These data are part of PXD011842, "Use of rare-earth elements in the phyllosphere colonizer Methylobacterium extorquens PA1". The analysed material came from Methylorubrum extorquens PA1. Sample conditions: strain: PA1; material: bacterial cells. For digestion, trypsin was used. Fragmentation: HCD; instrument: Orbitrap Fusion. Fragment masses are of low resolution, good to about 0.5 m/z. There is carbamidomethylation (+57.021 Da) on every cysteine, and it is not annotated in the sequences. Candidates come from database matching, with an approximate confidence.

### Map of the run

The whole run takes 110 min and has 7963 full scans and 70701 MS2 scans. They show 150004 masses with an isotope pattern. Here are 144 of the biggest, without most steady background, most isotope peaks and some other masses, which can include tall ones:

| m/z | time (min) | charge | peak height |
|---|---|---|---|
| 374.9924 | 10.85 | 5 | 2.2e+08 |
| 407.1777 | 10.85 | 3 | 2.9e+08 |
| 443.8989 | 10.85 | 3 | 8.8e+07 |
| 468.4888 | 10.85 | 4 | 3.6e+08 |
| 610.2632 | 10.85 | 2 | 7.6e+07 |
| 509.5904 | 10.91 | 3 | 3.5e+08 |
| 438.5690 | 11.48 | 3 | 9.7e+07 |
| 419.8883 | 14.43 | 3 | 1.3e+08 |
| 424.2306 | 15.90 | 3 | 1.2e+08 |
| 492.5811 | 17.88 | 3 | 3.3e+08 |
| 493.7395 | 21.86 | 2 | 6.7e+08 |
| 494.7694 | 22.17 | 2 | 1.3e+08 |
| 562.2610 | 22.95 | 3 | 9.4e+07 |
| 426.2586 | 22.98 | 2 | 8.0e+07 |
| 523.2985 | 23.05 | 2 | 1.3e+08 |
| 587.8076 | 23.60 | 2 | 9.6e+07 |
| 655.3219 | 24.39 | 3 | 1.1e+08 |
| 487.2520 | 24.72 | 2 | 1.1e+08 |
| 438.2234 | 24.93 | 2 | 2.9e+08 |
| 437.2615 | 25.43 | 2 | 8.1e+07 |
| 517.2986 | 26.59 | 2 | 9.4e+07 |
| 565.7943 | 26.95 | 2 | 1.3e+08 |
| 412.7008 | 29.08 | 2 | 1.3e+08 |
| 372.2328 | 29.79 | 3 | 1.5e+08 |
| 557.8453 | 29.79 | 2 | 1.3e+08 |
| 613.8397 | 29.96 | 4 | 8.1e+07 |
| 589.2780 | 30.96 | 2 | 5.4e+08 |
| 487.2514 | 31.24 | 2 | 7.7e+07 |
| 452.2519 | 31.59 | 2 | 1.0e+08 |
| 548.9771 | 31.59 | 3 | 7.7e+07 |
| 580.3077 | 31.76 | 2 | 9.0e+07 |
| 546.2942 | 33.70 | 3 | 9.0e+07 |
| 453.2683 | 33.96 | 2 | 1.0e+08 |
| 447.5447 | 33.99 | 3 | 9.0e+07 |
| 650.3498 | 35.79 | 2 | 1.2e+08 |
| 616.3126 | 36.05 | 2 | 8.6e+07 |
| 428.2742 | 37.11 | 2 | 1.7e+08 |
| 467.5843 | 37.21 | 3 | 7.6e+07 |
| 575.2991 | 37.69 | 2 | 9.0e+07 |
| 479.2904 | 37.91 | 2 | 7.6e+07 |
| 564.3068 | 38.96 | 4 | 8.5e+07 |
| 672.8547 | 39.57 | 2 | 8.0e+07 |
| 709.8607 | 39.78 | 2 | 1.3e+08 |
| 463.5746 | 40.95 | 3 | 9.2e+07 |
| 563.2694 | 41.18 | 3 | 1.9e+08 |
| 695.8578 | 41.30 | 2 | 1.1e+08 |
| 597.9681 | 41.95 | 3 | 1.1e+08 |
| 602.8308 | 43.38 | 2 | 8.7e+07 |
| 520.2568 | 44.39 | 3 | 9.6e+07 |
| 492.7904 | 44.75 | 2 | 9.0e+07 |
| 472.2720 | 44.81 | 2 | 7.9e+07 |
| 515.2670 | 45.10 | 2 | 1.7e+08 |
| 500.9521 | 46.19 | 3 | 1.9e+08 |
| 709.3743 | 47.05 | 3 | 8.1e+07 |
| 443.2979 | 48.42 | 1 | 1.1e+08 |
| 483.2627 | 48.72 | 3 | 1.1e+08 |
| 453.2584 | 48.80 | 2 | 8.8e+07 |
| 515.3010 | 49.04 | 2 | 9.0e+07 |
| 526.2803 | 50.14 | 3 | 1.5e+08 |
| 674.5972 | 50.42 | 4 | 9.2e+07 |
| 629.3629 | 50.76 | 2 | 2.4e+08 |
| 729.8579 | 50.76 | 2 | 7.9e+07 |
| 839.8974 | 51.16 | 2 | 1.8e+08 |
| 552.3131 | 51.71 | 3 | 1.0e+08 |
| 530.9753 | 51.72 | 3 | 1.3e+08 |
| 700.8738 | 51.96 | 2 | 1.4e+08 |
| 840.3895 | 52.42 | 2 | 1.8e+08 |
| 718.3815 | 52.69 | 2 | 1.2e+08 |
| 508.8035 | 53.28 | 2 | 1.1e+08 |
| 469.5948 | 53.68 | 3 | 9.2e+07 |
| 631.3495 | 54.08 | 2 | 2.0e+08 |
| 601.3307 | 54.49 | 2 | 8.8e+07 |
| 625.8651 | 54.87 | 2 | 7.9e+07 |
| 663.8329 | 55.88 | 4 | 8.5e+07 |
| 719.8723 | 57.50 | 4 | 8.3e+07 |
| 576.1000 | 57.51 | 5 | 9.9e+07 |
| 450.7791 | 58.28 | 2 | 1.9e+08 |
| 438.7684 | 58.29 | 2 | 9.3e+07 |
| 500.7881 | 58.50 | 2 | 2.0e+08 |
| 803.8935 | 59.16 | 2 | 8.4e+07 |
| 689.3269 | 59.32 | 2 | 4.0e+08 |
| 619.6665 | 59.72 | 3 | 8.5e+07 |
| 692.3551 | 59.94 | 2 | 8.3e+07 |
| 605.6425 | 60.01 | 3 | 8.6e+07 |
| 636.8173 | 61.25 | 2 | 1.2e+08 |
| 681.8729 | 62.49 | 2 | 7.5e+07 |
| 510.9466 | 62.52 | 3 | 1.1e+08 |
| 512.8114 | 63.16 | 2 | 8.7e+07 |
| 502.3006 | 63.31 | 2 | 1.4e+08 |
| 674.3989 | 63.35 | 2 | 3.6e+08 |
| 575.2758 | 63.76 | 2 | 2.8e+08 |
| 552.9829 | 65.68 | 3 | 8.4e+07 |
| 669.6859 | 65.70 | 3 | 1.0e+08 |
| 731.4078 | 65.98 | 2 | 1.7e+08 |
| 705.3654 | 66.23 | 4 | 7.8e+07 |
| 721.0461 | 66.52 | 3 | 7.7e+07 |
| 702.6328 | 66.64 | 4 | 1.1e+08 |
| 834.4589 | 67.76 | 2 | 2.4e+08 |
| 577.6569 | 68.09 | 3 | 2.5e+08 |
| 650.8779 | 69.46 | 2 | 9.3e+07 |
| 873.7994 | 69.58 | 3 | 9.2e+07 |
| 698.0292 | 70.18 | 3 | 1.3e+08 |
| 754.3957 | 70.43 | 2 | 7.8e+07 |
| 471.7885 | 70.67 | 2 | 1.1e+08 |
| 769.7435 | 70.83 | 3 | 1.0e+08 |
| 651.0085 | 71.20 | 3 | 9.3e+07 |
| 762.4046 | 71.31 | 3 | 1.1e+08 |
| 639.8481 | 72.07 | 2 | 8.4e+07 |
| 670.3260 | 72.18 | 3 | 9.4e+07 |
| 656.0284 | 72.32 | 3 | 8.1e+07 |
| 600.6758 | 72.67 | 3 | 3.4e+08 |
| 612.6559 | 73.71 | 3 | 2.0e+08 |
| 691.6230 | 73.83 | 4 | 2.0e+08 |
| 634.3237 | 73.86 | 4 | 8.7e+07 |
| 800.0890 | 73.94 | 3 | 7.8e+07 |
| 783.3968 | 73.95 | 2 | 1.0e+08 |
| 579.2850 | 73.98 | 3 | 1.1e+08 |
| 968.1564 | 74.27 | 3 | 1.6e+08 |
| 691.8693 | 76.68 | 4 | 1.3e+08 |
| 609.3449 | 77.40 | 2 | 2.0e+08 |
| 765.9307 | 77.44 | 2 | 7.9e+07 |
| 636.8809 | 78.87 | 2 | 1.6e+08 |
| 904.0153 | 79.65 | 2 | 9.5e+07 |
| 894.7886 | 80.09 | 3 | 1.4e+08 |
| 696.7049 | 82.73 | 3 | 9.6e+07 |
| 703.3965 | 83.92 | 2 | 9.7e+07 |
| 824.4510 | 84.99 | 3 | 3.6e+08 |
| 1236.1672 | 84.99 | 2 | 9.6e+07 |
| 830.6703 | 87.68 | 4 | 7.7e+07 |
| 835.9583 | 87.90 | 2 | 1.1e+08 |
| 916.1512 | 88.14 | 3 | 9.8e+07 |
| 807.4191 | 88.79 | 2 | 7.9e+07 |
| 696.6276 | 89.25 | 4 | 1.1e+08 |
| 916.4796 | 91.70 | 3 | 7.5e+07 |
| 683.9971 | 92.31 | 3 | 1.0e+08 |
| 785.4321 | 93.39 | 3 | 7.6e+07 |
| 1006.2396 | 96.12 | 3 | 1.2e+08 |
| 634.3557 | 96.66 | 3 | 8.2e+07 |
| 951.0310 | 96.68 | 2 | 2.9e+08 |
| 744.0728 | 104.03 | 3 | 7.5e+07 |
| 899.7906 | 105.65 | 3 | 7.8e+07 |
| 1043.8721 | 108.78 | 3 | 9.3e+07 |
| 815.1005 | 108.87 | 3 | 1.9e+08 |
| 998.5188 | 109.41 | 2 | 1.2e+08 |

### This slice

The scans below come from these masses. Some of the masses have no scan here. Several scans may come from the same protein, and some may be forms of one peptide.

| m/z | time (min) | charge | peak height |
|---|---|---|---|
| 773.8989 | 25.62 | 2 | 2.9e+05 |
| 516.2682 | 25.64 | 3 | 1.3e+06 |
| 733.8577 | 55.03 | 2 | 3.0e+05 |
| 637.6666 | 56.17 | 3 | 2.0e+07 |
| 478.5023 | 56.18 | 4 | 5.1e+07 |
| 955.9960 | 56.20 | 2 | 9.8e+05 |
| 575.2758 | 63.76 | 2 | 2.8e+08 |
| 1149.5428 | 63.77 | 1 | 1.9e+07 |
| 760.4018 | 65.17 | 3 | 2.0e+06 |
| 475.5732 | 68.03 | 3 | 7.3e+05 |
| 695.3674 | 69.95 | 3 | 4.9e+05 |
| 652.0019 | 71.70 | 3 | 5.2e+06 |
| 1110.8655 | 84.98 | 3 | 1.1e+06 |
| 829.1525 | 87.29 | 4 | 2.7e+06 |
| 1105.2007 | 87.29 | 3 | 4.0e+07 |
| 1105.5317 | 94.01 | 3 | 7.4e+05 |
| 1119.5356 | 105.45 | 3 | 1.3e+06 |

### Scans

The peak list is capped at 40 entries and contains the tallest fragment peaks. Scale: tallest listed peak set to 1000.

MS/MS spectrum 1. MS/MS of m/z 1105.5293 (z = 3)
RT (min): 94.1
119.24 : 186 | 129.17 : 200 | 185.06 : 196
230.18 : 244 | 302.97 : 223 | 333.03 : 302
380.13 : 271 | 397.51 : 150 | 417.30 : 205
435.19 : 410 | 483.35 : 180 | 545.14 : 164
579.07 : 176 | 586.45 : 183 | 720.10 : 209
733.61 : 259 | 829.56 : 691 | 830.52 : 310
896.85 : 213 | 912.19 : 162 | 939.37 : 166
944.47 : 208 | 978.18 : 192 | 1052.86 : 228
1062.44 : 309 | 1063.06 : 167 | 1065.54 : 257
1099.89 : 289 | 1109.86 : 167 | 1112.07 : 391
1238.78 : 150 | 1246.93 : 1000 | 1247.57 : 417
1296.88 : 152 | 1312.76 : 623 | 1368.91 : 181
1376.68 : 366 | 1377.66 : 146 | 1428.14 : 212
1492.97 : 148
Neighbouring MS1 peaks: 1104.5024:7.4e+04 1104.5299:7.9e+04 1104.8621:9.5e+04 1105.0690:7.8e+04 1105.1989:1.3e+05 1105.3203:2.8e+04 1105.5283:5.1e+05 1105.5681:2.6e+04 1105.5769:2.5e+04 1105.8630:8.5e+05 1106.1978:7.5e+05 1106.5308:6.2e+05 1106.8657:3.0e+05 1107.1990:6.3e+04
Rank 1: unidentified

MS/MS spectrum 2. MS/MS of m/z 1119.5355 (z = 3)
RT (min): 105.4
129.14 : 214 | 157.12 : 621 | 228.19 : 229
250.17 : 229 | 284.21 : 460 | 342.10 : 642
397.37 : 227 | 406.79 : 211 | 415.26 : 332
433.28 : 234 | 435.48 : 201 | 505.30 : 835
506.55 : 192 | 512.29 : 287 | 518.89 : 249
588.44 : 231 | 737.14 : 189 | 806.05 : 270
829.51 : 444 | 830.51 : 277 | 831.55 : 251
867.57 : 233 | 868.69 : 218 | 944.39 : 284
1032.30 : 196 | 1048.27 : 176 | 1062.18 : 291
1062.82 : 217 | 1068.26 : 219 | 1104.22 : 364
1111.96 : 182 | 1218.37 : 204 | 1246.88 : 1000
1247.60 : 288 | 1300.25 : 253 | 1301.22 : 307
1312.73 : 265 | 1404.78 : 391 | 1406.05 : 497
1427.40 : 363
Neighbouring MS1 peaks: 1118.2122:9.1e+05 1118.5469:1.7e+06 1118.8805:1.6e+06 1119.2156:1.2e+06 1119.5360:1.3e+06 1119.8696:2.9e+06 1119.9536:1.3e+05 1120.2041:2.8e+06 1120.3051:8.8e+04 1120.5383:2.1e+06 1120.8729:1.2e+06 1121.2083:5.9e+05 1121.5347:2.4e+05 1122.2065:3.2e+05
Rank 1: [Carbamyl]-LANYTQMGGGVVVFSLDGKGPYDDPNVGEWK - 40%; or something unlisted - 60%
Source protein: Methanol dehydrogenase, alpha subunit (mxaF, A0A1P8QPB7, Methylorubrum extorquens), if the peptide is right
Peaks accounted for:
* 129.14 = a1 or y1-H2O
* 157.12 = b1
* 228.19 = b2
* 342.10 = b3
* 415.26 = y7++
* 433.28 = b7++
* 505.30 = b4
* 518.89 = b10++ or y4
* 829.51 = y7
* 830.51 = y7 M+1
* 944.39 = y8
* 1062.18 = y19++
* 1068.26 = b21++
* 1111.96 = y20++
* 1218.37 = y23++
* 1246.88 = y24++

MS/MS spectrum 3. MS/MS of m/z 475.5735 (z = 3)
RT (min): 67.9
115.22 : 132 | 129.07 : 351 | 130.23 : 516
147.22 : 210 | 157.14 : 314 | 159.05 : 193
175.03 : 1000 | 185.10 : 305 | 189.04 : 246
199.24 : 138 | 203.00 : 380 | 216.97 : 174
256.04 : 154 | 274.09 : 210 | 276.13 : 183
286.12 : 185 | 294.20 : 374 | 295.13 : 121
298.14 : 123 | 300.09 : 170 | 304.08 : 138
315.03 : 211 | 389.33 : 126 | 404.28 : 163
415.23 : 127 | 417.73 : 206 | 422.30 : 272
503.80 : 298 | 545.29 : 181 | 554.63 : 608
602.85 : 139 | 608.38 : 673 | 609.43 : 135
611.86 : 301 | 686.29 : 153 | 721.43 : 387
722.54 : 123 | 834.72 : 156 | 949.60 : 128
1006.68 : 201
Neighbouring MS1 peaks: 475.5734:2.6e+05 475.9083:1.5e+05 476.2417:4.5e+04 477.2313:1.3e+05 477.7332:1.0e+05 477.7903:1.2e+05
Rank 1: DSDTGDLLWKFK - 99%
Source protein: Methanol dehydrogenase, alpha subunit (mxaF, A0A1P8QPB7, Methylorubrum extorquens)
Peaks accounted for:
* 129.07 = y1-H2O
* 147.22 = y1
* 159.05 = immonium W
* 175.03 = a2
* 185.10 = b2-H2O
* 203.00 = b2
* 276.13 = y2-H2O
* 294.20 = y2
* 300.09 = b3-H2O
* 404.28 = y3-H2O
* 417.73 = y6++
* 422.30 = y3
* 503.80 = y8++
* 545.29 = y9-H2O++
* 554.63 = y9++
* 602.85 = y10-H2O++
* 608.38 = y4
* 609.43 = y4 M+1
* 611.86 = y10++
* 686.29 = b7-H2O
* 721.43 = y5
* 722.54 = y5 M+1
* 949.60 = y7
* 1006.68 = y8

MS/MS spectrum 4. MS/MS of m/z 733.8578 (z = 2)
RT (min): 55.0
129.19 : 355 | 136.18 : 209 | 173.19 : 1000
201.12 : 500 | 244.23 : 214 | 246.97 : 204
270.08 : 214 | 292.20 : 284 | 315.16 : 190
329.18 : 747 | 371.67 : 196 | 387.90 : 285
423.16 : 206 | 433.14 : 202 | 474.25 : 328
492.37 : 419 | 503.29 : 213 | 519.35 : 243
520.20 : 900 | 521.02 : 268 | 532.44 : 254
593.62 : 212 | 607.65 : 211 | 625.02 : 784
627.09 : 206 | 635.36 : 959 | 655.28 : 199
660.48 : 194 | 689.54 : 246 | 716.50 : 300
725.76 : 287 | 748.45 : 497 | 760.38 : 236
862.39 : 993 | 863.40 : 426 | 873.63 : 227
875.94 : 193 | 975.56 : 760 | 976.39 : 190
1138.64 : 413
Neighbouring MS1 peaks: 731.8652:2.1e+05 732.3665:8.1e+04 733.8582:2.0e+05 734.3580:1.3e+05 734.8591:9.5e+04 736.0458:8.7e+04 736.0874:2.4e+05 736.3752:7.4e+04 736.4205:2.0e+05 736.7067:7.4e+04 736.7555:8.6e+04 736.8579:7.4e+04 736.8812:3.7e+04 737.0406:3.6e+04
Rank 1: SIQYLNLDGQCR - 99%
Source protein: Uncharacterized protein (KEC54_25390, A0AAX3WG72, Methylorubrum extorquens)
Peaks accounted for:
* 136.18 = immonium Y
* 173.19 = a2
* 201.12 = b2
* 329.18 = b3
* 474.25 = b4-H2O
* 492.37 = b4
* 503.29 = y4-NH3
* 520.20 = y4
* 521.02 = y4 M+1
* 635.36 = y5
* 725.76 = precursor-NH3++
* 748.45 = y6
* 862.39 = y7
* 863.40 = y7 M+1
* 975.56 = y8
* 976.39 = y8 M+1
* 1138.64 = y9

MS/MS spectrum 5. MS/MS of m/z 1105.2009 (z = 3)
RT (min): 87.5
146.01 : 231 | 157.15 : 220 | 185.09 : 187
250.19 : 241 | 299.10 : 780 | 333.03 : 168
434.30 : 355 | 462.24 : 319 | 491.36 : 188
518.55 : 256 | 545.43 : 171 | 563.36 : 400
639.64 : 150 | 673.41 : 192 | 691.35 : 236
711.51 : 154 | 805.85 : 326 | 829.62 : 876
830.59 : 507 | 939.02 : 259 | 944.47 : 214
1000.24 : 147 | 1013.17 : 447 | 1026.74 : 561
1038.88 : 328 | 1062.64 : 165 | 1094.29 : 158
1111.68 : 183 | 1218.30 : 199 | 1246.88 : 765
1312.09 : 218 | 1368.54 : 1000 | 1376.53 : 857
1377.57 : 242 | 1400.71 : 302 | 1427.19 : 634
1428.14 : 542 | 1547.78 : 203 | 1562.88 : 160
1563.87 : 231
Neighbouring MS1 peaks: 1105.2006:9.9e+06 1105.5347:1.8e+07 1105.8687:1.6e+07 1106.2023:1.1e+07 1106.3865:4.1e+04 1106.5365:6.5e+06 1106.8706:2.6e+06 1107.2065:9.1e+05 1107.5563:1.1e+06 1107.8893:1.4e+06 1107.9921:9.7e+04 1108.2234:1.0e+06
Rank 1: LANYTQMGGGVVVFSLDGKGPYDDPNVGEWK - 90%
Source protein: Methanol dehydrogenase, alpha subunit (mxaF, A0A1P8QPB7, Methylorubrum extorquens)
Peaks accounted for:
* 157.15 = a2
* 185.09 = b2
* 299.10 = b3
* 333.03 = y2
* 462.24 = y3 or b4
* 545.43 = b5-H2O
* 563.36 = b5
* 673.41 = b6-H2O
* 691.35 = b6
* 829.62 = y7
* 830.59 = y7 M+1
* 939.02 = y17++
* 944.47 = y8
* 1111.68 = y20++
* 1218.30 = y23++
* 1246.88 = y24++
* 1312.09 = y25++
* 1376.53 = y12
* 1377.57 = y12 M+1

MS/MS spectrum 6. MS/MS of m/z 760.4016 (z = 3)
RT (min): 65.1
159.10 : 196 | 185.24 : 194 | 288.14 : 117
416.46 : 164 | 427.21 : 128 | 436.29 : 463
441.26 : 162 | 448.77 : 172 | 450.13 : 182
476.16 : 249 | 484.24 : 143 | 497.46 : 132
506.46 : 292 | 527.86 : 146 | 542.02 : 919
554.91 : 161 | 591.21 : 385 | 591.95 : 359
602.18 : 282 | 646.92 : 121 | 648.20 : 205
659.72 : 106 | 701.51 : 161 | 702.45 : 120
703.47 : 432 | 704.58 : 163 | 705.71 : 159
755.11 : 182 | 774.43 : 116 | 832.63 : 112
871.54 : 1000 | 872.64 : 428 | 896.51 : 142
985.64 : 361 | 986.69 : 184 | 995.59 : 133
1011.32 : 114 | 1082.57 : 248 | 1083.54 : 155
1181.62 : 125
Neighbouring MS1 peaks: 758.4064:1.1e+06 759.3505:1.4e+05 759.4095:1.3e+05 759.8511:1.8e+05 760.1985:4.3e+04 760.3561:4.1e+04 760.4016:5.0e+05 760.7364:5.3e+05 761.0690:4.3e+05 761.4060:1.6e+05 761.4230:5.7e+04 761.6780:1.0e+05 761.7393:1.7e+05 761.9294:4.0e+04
Rank 1: WRPGGGGETLAVLNPATGEAIGR - 99%
Source protein: NAD-dependent succinate-semialdehyde dehydrogenase (KEC54_23575, A0AAX3WCX7, Methylorubrum extorquens)
Peaks accounted for:
* 159.10 = immonium W
* 416.46 = y4
* 436.29 = y9++
* 450.13 = b9++
* 497.46 = b4
* 506.46 = b10++
* 542.02 = b11++
* 591.21 = b12++
* 602.18 = y6
* 648.20 = b13++
* 703.47 = y7
* 704.58 = y7 M+1
* 774.43 = y8
* 871.54 = y9
* 872.64 = y9 M+1
* 985.64 = y10
* 986.69 = y10 M+1
* 1082.57 = b11
* 1083.54 = b11 M+1
* 1181.62 = b12

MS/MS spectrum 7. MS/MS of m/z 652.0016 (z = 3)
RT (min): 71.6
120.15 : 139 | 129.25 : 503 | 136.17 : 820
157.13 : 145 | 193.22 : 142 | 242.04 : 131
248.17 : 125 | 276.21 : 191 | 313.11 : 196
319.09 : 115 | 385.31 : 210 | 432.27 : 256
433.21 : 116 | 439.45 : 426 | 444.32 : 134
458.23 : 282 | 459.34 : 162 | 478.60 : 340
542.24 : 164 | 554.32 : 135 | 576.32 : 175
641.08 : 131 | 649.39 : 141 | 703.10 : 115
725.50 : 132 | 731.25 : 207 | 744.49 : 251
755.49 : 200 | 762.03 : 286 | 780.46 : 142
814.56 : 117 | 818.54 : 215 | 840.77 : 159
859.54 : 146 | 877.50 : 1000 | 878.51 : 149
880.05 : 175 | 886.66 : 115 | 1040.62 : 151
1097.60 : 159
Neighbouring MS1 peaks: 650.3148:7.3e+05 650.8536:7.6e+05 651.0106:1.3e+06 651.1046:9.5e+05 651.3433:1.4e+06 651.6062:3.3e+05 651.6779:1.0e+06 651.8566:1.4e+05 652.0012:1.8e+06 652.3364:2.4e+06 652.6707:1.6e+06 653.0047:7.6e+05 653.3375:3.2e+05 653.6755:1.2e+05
Rank 1: [Carbamyl]-FKIPSGAIGYPMTYTHK - 90%
Source protein: Methanol dehydrogenase, alpha subunit (mxaF, A0A1P8QPB7, Methylorubrum extorquens)
Peaks accounted for:
* 120.15 = immonium F
* 129.25 = y1-H2O
* 136.17 = immonium Y
* 193.22 = y3++
* 385.31 = y3
* 432.27 = b3
* 439.45 = y7++
* 458.23 = b9++
* 649.39 = y5
* 744.49 = b7
* 762.03 = y14++
* 780.46 = y6
* 818.54 = y15++
* 859.54 = y7-H2O
* 877.50 = y7
* 878.51 = y7 M+1
* 1040.62 = y8
* 1097.60 = y9

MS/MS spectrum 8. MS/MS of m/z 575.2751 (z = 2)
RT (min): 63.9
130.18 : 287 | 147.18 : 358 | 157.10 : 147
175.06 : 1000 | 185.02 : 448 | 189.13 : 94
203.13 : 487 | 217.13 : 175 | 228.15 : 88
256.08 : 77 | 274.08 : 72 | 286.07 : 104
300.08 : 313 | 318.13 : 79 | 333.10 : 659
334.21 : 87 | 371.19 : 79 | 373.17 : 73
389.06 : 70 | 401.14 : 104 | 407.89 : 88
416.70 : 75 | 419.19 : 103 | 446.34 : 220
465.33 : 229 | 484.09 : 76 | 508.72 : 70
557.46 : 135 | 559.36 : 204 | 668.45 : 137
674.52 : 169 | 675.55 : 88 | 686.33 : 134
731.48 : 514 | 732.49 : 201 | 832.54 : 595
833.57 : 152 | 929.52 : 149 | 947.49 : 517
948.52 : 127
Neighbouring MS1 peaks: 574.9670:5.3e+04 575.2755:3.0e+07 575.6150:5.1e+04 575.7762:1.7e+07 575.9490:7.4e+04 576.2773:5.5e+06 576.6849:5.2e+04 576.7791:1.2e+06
Relative to scan 3, the neutral mass is about 275.16 Da lighter. Shared peaks include scan 3's b2 and y1. Shifted by that mass, divided by the ion's charge: scan 3's y4 to 333.10 (y2 here), y5 to 446.34 (y3 here), y7 to 674.52 (y5 here), y8 to 731.48 (y6 here), y9++ to 416.70 (y7++ here).
Rank 1: DSDTGDLLWK - 99%
Source protein: Methanol dehydrogenase, alpha subunit (mxaF, A0A1P8QPB7, Methylorubrum extorquens)
Peaks accounted for:
* 130.18 = y1-NH3
* 147.18 = y1
* 175.06 = a2
* 185.02 = b2-H2O
* 203.13 = b2
* 300.08 = b3-H2O
* 318.13 = b3
* 333.10 = y2
* 401.14 = b4-H2O
* 407.89 = y7-H2O++
* 416.70 = y7++
* 419.19 = b4
* 446.34 = y3
* 465.33 = y8-H2O++
* 508.72 = y9-H2O++
* 559.36 = y4
* 674.52 = y5
* 675.55 = y5 M+1
* 686.33 = b7-H2O
* 731.48 = y6
* 732.49 = y6 M+1
* 832.54 = y7
* 833.57 = y7 M+1
* 929.52 = y8-H2O
* 947.49 = y8
* 948.52 = y8 M+1

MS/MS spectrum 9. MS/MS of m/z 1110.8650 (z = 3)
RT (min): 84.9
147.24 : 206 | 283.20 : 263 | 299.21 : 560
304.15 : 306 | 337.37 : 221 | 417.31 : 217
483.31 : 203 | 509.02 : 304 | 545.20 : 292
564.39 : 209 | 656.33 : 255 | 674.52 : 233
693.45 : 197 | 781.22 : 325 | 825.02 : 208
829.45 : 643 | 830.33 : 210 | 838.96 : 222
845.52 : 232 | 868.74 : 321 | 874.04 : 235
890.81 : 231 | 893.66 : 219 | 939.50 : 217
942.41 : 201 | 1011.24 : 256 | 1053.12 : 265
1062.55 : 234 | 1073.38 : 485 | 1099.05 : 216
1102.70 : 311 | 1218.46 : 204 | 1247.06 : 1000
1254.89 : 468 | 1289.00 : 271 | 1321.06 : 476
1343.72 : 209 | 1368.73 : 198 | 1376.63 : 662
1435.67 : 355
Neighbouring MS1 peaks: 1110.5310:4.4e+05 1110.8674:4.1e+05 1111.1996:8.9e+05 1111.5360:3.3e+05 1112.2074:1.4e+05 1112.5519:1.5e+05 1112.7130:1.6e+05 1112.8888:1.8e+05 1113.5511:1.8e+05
Rank 1: LANYTQM[Oxidation]GGGVVVFSLDGKGPYDDPNVGEWK selected as M+1 - 60%; or something unlisted - 40%
Source protein: Methanol dehydrogenase, alpha subunit (mxaF, A0A1P8QPB7, Methylorubrum extorquens), if the peptide is right
Peaks accounted for:
* 147.24 = y1
* 299.21 = b3
* 545.20 = b5-H2O
* 829.45 = y7
* 830.33 = y7 M+1
* 838.96 = y15++
* 1011.24 = y28+++
* 1053.12 = y19-H2O++
* 1102.70 = y20-H2O++
* 1218.46 = y23++
* 1247.06 = y24++
* 1376.63 = y12
* 1435.67 = b14-H2O

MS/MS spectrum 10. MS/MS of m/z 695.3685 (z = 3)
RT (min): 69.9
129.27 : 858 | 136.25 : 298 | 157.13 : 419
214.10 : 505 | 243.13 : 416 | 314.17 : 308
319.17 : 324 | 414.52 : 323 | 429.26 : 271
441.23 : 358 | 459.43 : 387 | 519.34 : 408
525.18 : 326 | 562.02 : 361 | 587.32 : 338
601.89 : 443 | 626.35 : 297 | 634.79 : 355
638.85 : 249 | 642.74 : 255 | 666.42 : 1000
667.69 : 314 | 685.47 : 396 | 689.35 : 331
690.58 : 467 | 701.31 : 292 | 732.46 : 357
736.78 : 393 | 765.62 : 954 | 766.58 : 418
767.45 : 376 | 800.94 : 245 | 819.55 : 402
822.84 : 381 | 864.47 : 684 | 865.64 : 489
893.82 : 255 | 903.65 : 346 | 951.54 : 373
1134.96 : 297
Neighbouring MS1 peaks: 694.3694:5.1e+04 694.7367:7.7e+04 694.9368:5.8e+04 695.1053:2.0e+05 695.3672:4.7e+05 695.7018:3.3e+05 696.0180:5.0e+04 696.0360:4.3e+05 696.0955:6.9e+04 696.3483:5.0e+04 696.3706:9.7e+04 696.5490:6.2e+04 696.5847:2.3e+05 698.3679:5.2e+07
Rank 1: KLANYTQMGGGVVVFSLDGK - 90%
Source protein: Methanol dehydrogenase, alpha subunit (mxaF, A0A1P8QPB7, Methylorubrum extorquens)
Peaks accounted for:
* 136.25 = immonium Y
* 157.13 = b3++
* 214.10 = a2 or b4++
* 319.17 = y3
* 519.34 = y5
* 666.42 = y6
* 701.31 = b14-H2O++ or b14-NH3++
* 765.62 = y7
* 766.58 = y7 M+1
* 819.55 = b7
* 864.47 = y8
* 865.64 = y8 M+1
* 1134.96 = y12

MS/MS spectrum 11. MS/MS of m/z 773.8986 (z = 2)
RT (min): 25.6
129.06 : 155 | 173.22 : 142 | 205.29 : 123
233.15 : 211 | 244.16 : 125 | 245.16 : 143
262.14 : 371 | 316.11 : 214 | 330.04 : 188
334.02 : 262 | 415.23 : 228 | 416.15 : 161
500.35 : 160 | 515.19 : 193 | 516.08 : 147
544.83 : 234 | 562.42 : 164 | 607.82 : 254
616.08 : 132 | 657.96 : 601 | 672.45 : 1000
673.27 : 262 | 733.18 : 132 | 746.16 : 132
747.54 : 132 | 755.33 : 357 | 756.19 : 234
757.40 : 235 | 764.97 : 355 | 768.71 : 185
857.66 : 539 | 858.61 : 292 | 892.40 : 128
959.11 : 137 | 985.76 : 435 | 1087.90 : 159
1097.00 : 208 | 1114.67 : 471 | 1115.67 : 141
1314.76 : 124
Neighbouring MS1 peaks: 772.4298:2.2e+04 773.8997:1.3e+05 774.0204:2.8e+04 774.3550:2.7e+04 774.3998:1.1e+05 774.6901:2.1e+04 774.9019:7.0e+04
Rank 1: TMTVEQGKPLAESR - 99%
Source protein: NAD-dependent succinate-semialdehyde dehydrogenase (KEC54_23575, A0AAX3WCX7, Methylorubrum extorquens)
Peaks accounted for:
* 205.29 = a2
* 233.15 = b2
* 244.16 = y2-H2O
* 245.16 = y2-NH3
* 262.14 = y2
* 316.11 = b3-H2O
* 334.02 = b3
* 415.23 = b4-H2O
* 562.42 = b5
* 607.82 = y11++
* 657.96 = y12++
* 672.45 = y6
* 747.54 = b7
* 764.97 = precursor-H2O++
* 857.66 = y8
* 858.61 = y8 M+1
* 985.76 = y9
* 1114.67 = y10
* 1115.67 = y10 M+1
* 1314.76 = y12

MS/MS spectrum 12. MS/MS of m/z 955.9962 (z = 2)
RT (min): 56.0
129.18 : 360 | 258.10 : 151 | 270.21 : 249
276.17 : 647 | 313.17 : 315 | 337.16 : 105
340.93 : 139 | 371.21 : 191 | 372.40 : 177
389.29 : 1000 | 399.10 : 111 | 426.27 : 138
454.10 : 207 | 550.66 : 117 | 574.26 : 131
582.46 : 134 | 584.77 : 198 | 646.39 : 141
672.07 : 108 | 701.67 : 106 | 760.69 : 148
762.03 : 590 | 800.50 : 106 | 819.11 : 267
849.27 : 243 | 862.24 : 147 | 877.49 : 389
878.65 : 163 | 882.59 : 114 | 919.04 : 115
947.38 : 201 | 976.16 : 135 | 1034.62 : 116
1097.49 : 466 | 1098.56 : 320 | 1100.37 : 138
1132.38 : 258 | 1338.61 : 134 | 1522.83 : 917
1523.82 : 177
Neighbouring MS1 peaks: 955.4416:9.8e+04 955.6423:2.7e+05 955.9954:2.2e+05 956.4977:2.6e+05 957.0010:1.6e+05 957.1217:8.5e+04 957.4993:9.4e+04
Relative to scan 7, this peptide measures about 43.01 Da lighter. The peaks in common include that scan's y7, y9 and y14++. Shifted by that mass: that scan's b3 to 389.29.
Rank 1: FKIPSGAIGYPMTYTHK - 90%
Source protein: Methanol dehydrogenase, alpha subunit (mxaF, A0A1P8QPB7, Methylorubrum extorquens)
Peaks accounted for:
* 129.18 = y1-H2O
* 258.10 = b2-H2O
* 276.17 = b2
* 371.21 = b3-H2O
* 389.29 = b3
* 762.03 = y14++
* 877.49 = y7
* 878.65 = y7 M+1
* 882.59 = y16++
* 1034.62 = b10
* 1097.49 = y9
* 1098.56 = y9 M+1
* 1338.61 = y12
* 1522.83 = y14
* 1523.82 = y14 M+1

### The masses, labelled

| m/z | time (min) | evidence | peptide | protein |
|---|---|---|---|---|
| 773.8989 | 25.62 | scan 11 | TMTVEQGKPLAESR | NAD-dependent succinate-semialdehyde dehydrogenase (A0AAX3WCX7) |
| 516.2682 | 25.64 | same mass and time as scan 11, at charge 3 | TMTVEQGKPLAESR | NAD-dependent succinate-semialdehyde dehydrogenase (A0AAX3WCX7) |
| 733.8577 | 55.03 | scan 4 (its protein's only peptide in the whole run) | SIQYLNLDGQCR | Uncharacterized protein (A0AAX3WG72) (rests on one peptide) |
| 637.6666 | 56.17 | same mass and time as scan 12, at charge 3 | FKIPSGAIGYPMTYTHK | mxaF |
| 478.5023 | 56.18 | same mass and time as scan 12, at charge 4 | FKIPSGAIGYPMTYTHK | mxaF |
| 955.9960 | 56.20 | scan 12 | FKIPSGAIGYPMTYTHK | mxaF |
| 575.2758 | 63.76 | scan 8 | DSDTGDLLWK | mxaF |
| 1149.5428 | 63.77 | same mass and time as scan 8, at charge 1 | DSDTGDLLWK | mxaF |
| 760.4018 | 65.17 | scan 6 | WRPGGGGETLAVLNPATGEAIGR | NAD-dependent succinate-semialdehyde dehydrogenase (A0AAX3WCX7) |
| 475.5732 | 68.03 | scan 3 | DSDTGDLLWKFK | mxaF |
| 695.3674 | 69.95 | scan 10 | KLANYTQMGGGVVVFSLDGK | mxaF |
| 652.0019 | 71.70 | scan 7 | [Carbamyl]-FKIPSGAIGYPMTYTHK | mxaF |
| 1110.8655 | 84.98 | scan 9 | LANYTQM[Oxidation]GGGVVVFSLDGKGPYDDPNVGEWK selected as M+1 (uncertain) | mxaF, if the peptide is right |
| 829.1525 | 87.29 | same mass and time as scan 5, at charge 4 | LANYTQMGGGVVVFSLDGKGPYDDPNVGEWK | mxaF |
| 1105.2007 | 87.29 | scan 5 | LANYTQMGGGVVVFSLDGKGPYDDPNVGEWK | mxaF |
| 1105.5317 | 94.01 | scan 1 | not assigned | - |
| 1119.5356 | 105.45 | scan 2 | [Carbamyl]-LANYTQMGGGVVVFSLDGKGPYDDPNVGEWK (only a guess) | mxaF, if the peptide is right |

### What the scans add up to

- Scans 3, 5, 7, 8, 10 and 12: 5 peptides of Methanol dehydrogenase, alpha subunit (mxaF, A0A1P8QPB7, Methylorubrum extorquens). These scans cover residues 527-553 and 591-622 of its 626 residues. Scans 2 and 9 may belong here too.
- Scans 6 and 11: 2 peptides of NAD-dependent succinate-semialdehyde dehydrogenase (KEC54_23575, A0AAX3WCX7, Methylorubrum extorquens). These scans cover residues 13-35 and 87-100 of its 477 residues.